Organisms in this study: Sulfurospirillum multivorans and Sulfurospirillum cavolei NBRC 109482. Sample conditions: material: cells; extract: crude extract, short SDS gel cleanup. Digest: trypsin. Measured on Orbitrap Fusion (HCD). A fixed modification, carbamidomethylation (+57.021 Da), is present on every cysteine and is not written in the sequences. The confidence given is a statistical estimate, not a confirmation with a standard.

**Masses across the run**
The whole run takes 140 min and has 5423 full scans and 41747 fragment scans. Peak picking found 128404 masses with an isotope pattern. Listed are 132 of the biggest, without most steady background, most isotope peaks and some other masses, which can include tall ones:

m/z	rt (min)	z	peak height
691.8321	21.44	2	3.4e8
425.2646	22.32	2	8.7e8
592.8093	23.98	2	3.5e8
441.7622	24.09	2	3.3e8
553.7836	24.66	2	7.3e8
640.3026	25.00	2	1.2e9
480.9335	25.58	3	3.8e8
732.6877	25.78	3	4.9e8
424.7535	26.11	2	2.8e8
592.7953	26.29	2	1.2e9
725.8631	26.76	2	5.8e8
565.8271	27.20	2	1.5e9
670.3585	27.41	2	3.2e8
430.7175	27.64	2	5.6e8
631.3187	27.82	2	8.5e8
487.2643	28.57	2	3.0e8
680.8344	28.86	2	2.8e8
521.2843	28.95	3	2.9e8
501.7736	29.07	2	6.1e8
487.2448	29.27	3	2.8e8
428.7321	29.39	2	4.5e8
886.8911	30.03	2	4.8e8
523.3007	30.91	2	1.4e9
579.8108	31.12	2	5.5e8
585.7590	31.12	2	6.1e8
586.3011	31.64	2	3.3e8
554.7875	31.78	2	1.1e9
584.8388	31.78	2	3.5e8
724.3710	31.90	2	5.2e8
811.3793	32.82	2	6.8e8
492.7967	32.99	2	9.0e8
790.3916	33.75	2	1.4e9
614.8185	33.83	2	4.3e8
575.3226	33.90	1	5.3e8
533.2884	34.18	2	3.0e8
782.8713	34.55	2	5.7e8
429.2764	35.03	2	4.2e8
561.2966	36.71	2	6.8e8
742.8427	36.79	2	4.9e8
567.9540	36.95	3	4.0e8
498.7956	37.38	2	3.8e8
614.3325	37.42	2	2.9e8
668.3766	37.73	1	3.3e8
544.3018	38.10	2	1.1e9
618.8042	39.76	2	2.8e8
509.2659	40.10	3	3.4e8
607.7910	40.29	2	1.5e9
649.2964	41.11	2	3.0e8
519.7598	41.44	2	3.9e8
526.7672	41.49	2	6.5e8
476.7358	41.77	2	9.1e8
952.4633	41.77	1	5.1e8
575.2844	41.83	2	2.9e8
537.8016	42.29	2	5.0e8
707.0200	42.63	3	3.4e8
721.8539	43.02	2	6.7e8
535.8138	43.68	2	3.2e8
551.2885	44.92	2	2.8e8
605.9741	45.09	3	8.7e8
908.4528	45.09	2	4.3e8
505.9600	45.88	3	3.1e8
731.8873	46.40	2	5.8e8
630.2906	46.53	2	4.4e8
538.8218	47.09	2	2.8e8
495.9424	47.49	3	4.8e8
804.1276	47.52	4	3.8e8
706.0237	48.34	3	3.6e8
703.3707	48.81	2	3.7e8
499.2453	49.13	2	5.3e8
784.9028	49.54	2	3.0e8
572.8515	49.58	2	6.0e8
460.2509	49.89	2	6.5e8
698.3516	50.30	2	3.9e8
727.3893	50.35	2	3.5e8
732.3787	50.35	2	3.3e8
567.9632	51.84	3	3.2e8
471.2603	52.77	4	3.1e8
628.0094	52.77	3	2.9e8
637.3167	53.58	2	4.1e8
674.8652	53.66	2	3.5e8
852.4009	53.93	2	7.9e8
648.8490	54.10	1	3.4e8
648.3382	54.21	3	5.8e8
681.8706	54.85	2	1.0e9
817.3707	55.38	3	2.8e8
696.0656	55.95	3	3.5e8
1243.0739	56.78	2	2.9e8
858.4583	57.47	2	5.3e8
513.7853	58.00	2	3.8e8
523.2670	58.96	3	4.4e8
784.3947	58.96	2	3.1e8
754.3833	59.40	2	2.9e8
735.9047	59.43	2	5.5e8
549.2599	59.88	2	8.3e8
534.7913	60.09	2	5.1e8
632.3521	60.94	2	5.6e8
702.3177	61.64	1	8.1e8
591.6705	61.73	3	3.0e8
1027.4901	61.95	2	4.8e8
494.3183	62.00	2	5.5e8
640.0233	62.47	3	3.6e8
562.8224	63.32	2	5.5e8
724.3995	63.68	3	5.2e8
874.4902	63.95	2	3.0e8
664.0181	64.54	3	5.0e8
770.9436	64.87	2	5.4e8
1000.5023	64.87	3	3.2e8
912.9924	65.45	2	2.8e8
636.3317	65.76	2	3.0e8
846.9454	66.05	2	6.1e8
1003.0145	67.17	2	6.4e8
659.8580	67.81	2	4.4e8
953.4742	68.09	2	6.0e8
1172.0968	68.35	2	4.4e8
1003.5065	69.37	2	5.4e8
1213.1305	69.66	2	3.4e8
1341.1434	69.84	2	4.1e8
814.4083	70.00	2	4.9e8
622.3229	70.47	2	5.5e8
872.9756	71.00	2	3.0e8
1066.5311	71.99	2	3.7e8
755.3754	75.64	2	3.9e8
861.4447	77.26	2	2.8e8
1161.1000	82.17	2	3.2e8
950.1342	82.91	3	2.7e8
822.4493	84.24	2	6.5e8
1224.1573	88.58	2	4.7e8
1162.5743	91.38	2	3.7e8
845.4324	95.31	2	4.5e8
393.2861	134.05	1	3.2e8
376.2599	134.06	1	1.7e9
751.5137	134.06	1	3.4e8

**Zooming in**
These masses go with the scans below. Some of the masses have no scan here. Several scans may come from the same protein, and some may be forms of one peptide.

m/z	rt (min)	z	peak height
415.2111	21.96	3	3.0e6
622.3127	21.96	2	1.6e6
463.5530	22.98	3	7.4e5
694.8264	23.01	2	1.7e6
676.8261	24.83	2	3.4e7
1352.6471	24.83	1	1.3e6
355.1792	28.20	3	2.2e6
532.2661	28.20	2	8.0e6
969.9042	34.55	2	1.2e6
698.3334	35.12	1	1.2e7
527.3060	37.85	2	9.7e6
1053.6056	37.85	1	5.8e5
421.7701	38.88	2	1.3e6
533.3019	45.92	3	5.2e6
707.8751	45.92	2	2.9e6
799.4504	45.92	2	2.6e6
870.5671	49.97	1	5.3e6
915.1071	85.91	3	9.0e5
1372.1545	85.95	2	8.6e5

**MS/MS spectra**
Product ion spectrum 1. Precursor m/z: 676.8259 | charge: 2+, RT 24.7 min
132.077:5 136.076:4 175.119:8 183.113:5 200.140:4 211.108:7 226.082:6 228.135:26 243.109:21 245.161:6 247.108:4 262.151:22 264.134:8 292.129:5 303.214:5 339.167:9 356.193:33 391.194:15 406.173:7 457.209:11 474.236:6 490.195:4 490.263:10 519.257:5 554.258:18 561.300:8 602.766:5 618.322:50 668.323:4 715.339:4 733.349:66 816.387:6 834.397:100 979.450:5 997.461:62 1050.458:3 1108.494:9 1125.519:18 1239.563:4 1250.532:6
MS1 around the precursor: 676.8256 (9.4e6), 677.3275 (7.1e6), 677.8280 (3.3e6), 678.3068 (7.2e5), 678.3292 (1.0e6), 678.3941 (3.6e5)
Best match: LNHVM[Oxidation]YEM[Oxidation]KR - fairly high, 90%
Protein: Diguanylate cyclase/phosphodiesterase (SMUL_0361, A0AA86DX61)
Identified fragments:
* 136.076 = imm. Y
* 175.119 = y1
* 200.140 = a2
* 211.108 = b2-NH3
* 228.135 = b2
* 303.214 = y2
* 554.258 = y8-H2O²⁺
* 1108.494 = y8-NH3
* 1125.519 = y8
* 1239.563 = y9
Likely also present: INQYTNGAVESR, charge 2, m/z 676.33; its peaks: y2 262.151, b3 356.193, y3 391.194, y4 490.263, b4 519.257, y5 561.300, y6 618.322

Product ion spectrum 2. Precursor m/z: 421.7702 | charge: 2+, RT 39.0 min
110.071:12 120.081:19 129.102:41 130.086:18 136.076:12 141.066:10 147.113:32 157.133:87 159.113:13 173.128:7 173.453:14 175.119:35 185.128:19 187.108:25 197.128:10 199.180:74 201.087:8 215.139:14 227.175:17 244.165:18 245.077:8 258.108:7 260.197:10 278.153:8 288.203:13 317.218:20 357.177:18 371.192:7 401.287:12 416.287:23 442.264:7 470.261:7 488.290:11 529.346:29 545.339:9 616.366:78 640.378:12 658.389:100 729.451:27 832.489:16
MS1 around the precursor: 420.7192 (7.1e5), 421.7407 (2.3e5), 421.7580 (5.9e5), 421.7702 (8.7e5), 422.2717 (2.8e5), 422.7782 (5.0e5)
Best match: LLAEVGIK - high, 99%
Protein: Pyruvate dehydrogenase [ubiquinone] (poxB, A0AA86AM35)
Identified fragments:
* 129.102 = y1-H2O
* 130.086 = y1-NH3
* 147.113 = y1
* 199.180 = a2
* 227.175 = b2
* 260.197 = y2
* 317.218 = y3
* 357.177 = internal-AEVG
* 416.287 = y4
* 616.366 = y6
* 729.451 = y7

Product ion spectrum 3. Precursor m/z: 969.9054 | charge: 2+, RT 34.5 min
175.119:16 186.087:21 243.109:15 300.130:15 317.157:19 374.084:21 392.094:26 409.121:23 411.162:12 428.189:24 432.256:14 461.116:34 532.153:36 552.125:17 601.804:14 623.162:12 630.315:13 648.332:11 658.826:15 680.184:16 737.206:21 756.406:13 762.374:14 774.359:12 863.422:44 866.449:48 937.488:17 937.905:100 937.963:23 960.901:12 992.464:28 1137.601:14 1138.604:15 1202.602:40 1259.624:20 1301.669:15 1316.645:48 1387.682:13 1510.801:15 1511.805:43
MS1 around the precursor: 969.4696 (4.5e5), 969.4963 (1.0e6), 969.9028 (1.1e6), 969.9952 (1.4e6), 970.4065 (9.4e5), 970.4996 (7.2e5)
Best match: no reliable match
Several fragments fit a peptide of similar m/z: NANQPIYSLAPQTHQQK, charge 2, m/z 969.49; its peaks: b2 186.087, b3 300.130, b4 428.189, y7 866.449, y8 937.488, y10 1137.601, y13 1510.801

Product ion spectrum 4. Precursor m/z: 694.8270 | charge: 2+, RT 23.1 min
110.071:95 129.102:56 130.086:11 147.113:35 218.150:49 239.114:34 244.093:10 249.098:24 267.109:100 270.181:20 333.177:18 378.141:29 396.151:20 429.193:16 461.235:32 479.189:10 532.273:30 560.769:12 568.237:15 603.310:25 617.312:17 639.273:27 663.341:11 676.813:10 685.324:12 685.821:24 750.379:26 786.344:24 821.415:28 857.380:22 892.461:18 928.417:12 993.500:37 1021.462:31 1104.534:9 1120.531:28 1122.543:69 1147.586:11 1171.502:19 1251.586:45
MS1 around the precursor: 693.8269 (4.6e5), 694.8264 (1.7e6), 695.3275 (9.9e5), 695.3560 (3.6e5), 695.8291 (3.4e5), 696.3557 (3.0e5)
Best match: HEETAAFAAGADAK - high, 99%
Protein: Pyruvate dehydrogenase [ubiquinone] (poxB, A0AA86AM35)
Identified fragments:
* 110.071 = imm. H
* 129.102 = y1-H2O
* 130.086 = y1-NH3
* 147.113 = y1
* 218.150 = y2
* 239.114 = a2
* 244.093 = internal-GAD
* 249.098 = b2-H2O
* 267.109 = b2
* 333.177 = y3
* 378.141 = b3-H2O
* 396.151 = b3
* 429.193 = b8²⁺
* 461.235 = y5
* 479.189 = b4-H2O
* 532.273 = y6
* 568.237 = b5
* 603.310 = y7
* 639.273 = b6
* 685.821 = precursor-H2O²⁺
* 750.379 = y8
* 786.344 = b7
* 821.415 = y9
* 857.380 = b8
* 892.461 = y10
* 928.417 = b9
* 993.500 = y11
* 1104.534 = y12-H2O
* 1122.543 = y12
* 1171.502 = b12
* 1251.586 = y13

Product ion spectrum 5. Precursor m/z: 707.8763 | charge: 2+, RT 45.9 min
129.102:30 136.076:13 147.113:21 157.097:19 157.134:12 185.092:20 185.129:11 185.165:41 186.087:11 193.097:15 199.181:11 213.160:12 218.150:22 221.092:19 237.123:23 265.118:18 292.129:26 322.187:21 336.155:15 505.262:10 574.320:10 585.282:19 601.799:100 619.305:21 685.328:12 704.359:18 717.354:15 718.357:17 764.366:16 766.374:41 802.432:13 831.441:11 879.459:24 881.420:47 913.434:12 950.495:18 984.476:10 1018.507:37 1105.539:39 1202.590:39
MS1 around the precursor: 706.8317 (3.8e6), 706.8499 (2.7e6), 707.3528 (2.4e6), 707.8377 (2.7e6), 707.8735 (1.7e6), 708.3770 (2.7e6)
Best match: VIPSSEDINELAK - high, 99%
Protein: Pyruvate dehydrogenase [ubiquinone] (poxB, A0AA86AM35)
Identified fragments:
* 129.102 = y1-H2O
* 147.113 = y1
* 185.165 = a2
* 213.160 = b2
* 218.150 = y2
* 574.320 = y5
* 601.799 = y11²⁺
* 802.432 = y7
* 1018.507 = y9
* 1105.539 = y10
* 1202.590 = y11

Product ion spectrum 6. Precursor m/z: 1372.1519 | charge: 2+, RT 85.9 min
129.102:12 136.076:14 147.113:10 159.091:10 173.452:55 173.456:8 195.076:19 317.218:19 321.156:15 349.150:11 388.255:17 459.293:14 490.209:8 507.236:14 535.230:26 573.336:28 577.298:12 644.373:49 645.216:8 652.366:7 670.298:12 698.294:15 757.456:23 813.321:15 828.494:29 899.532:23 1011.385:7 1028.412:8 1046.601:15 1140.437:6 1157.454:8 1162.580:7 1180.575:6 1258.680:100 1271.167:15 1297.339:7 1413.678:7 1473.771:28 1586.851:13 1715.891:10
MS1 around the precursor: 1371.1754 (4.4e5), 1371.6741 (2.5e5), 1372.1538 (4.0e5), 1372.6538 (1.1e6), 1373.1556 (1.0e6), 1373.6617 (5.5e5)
Best match: AGGYWYDNTELTNPDFAAIANAAGIK - high, 99%
Protein: Pyruvate dehydrogenase [ubiquinone] (poxB, A0AA86AM35)
Identified fragments:
* 129.102 = y1-H2O
* 136.076 = imm. Y
* 147.113 = y1
* 159.091 = imm. W
* 317.218 = y3
* 321.156 = a4
* 349.150 = b4
* 388.255 = y4
* 459.293 = y5
* 507.236 = a5
* 535.230 = b5
* 573.336 = y6
* 644.373 = y7
* 670.298 = a6
* 698.294 = b6
* 757.456 = y8
* 813.321 = b7
* 828.494 = y9
* 899.532 = y10
* 1011.385 = b9-NH3
* 1028.412 = b9
* 1046.601 = y11
* 1140.437 = b10-NH3
* 1157.454 = b10
* 1258.680 = y13
* 1473.771 = y15
* 1586.851 = y16
* 1715.891 = y17

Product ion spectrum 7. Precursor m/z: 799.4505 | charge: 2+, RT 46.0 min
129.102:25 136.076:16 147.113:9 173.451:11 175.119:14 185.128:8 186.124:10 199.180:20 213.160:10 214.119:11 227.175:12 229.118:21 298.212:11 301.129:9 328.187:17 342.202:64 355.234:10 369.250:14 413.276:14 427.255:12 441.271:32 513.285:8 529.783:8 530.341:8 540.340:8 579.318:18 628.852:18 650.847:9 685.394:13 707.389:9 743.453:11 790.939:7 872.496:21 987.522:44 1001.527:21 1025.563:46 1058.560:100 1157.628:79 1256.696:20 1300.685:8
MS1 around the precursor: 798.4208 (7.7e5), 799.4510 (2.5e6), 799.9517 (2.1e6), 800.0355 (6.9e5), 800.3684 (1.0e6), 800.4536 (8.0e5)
Best match: AIINGKGDELIEVAR - fairly high, 90%
Protein: Pyruvate dehydrogenase [ubiquinone] (poxB, A0AA86AM35)
Identified fragments:
* 175.119 = y1
* 185.128 = b2
* 298.212 = b3
* 650.847 = y12²⁺
* 707.389 = y13²⁺
* 790.939 = precursor-NH3²⁺
* 1001.527 = y9
* 1300.685 = y12

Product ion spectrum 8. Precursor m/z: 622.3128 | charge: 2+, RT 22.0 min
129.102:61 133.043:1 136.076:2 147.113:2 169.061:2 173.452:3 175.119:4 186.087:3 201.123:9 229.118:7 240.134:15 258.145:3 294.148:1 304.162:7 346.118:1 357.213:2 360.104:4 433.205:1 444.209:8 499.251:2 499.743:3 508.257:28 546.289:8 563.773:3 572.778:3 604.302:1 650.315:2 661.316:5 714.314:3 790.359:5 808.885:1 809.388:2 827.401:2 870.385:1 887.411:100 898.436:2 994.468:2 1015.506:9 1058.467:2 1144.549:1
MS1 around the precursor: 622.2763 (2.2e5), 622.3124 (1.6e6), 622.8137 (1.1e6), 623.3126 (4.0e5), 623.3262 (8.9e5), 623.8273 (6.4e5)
Best match: VEKPEDLEER - high, 99%
Protein: Pyruvate dehydrogenase [ubiquinone] (poxB, A0AA86AM35)
Identified fragments:
* 175.119 = y1
* 201.123 = a2
* 229.118 = b2
* 240.134 = internal-EK-H2O
* 258.145 = internal-EK
* 304.162 = y2
* 357.213 = b3
* 433.205 = y3
* 444.209 = y7²⁺
* 499.251 = y8-H2O²⁺
* 499.743 = y8-NH3²⁺
* 508.257 = y8²⁺
* 546.289 = y4
* 563.773 = y9-H2O²⁺
* 572.778 = y9²⁺
* 661.316 = y5
* 790.359 = y6
* 870.385 = y7-NH3
* 887.411 = y7
* 1015.506 = y8
* 1144.549 = y9

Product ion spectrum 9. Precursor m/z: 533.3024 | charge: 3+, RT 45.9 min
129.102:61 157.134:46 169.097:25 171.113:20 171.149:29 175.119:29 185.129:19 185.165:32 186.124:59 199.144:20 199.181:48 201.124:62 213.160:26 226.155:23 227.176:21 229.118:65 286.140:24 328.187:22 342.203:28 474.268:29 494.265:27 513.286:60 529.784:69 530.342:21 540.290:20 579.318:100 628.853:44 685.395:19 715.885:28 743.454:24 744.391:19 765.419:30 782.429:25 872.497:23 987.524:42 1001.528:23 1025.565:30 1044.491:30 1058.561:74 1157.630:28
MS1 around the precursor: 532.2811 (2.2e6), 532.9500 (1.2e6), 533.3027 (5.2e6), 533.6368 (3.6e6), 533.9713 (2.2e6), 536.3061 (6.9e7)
The same neutral mass as scan 7, at another charge and at about the same time. Recurring here: that scan's b2, y1 and y9.
Best match: AIINGKGDELIEVAR - fairly high, 90%
Protein: Pyruvate dehydrogenase [ubiquinone] (poxB, A0AA86AM35)
Identified fragments:
* 157.134 = a2
* 175.119 = y1
* 185.129 = b2
* 342.203 = y6-NH3²⁺
* 474.268 = y4
* 1001.528 = y9

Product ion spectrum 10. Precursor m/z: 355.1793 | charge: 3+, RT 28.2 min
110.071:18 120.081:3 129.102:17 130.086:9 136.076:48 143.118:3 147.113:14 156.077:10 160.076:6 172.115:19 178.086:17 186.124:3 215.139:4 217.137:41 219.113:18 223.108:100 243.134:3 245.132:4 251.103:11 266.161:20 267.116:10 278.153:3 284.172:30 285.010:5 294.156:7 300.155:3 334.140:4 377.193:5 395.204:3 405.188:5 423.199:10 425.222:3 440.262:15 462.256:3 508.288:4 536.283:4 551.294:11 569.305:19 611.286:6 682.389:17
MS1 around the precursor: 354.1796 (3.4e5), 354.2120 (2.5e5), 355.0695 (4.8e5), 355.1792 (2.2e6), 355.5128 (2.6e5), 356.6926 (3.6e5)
Best match: SYMLEGVHK - high, 99%
Protein: Glutamate 5-kinase (proB, A0AA86AJR0)
Identified fragments:
* 110.071 = imm. H
* 129.102 = y1-H2O
* 130.086 = y1-NH3
* 136.076 = imm. Y
* 147.113 = y1
* 215.139 = internal-LE-CO
* 217.137 = internal-ML-CO
* 223.108 = a2
* 243.134 = internal-LE
* 245.132 = internal-ML
* 251.103 = b2
* 266.161 = y2-H2O
* 284.172 = y2
* 294.156 = internal-GVH
* 300.155 = internal-LEG
* 423.199 = internal-EGVH
* 440.262 = y4
* 551.294 = y5-H2O
* 569.305 = y5
* 682.389 = y6

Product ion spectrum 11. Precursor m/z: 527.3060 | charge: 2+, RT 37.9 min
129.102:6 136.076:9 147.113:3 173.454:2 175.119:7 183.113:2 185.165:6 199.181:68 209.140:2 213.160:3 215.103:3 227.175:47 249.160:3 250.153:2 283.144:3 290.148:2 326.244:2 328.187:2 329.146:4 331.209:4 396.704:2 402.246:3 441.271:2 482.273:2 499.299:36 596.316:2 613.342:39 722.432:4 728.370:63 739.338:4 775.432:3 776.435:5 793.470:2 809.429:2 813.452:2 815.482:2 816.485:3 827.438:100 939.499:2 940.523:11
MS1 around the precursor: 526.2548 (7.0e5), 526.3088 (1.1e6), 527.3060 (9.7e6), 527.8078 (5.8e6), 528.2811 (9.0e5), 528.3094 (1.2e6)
Best match: LLVDNPAGVR - high, 99%
Protein: KH domain RNA binding protein YlqC (SMUL_2289, A0AA86E381)
Identified fragments:
* 175.119 = y1
* 185.165 = internal-LV-CO
* 199.181 = a2
* 213.160 = internal-LV
* 215.103 = internal-VD
* 227.175 = b2
* 250.153 = y5²⁺
* 326.244 = b3
* 328.187 = internal-LVD
* 329.146 = internal-VDN
* 331.209 = y3
* 402.246 = y4
* 441.271 = b4
* 482.273 = y5-NH3
* 499.299 = y5
* 596.316 = y6-NH3
* 613.342 = y6
* 728.370 = y7
* 809.429 = y8-H2O
* 827.438 = y8
* 940.523 = y9

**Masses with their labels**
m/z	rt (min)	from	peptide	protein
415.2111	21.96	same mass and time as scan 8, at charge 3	VEKPEDLEER	poxB
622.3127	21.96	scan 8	VEKPEDLEER	poxB
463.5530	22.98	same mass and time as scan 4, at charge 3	HEETAAFAAGADAK	poxB
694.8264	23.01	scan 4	HEETAAFAAGADAK	poxB
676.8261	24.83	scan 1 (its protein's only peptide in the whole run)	LNHVM[Oxidation]YEM[Oxidation]KR	Diguanylate cyclase/phosphodiesterase (A0AA86DX61) (rests on one peptide)
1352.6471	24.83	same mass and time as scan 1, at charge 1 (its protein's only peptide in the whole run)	LNHVM[Oxidation]YEM[Oxidation]KR	Diguanylate cyclase/phosphodiesterase (A0AA86DX61) (rests on one peptide)
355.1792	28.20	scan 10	SYMLEGVHK	proB
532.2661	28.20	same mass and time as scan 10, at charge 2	SYMLEGVHK	proB
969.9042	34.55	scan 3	unknown	-
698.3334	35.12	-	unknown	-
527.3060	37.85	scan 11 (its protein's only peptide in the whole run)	LLVDNPAGVR	KH domain RNA binding protein YlqC (A0AA86E381) (rests on one peptide)
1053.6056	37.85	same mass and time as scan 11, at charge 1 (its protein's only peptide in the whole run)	LLVDNPAGVR	KH domain RNA binding protein YlqC (A0AA86E381) (rests on one peptide)
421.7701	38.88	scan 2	LLAEVGIK	poxB
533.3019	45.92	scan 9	AIINGKGDELIEVAR	poxB
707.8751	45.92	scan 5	VIPSSEDINELAK	poxB
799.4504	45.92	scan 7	AIINGKGDELIEVAR	poxB
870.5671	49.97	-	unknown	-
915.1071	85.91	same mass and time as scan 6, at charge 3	AGGYWYDNTELTNPDFAAIANAAGIK	poxB
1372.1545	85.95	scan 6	AGGYWYDNTELTNPDFAAIANAAGIK	poxB

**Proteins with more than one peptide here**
- Scans 2, 4, 5, 6, 7, 8 and 9: 6 peptides of Pyruvate dehydrogenase [ubiquinone] (poxB, A0AA86AM35). These scans cover residues 12-19, 49-62, 184-196, 474-499, 503-512 and 555-569 of its 574 residues.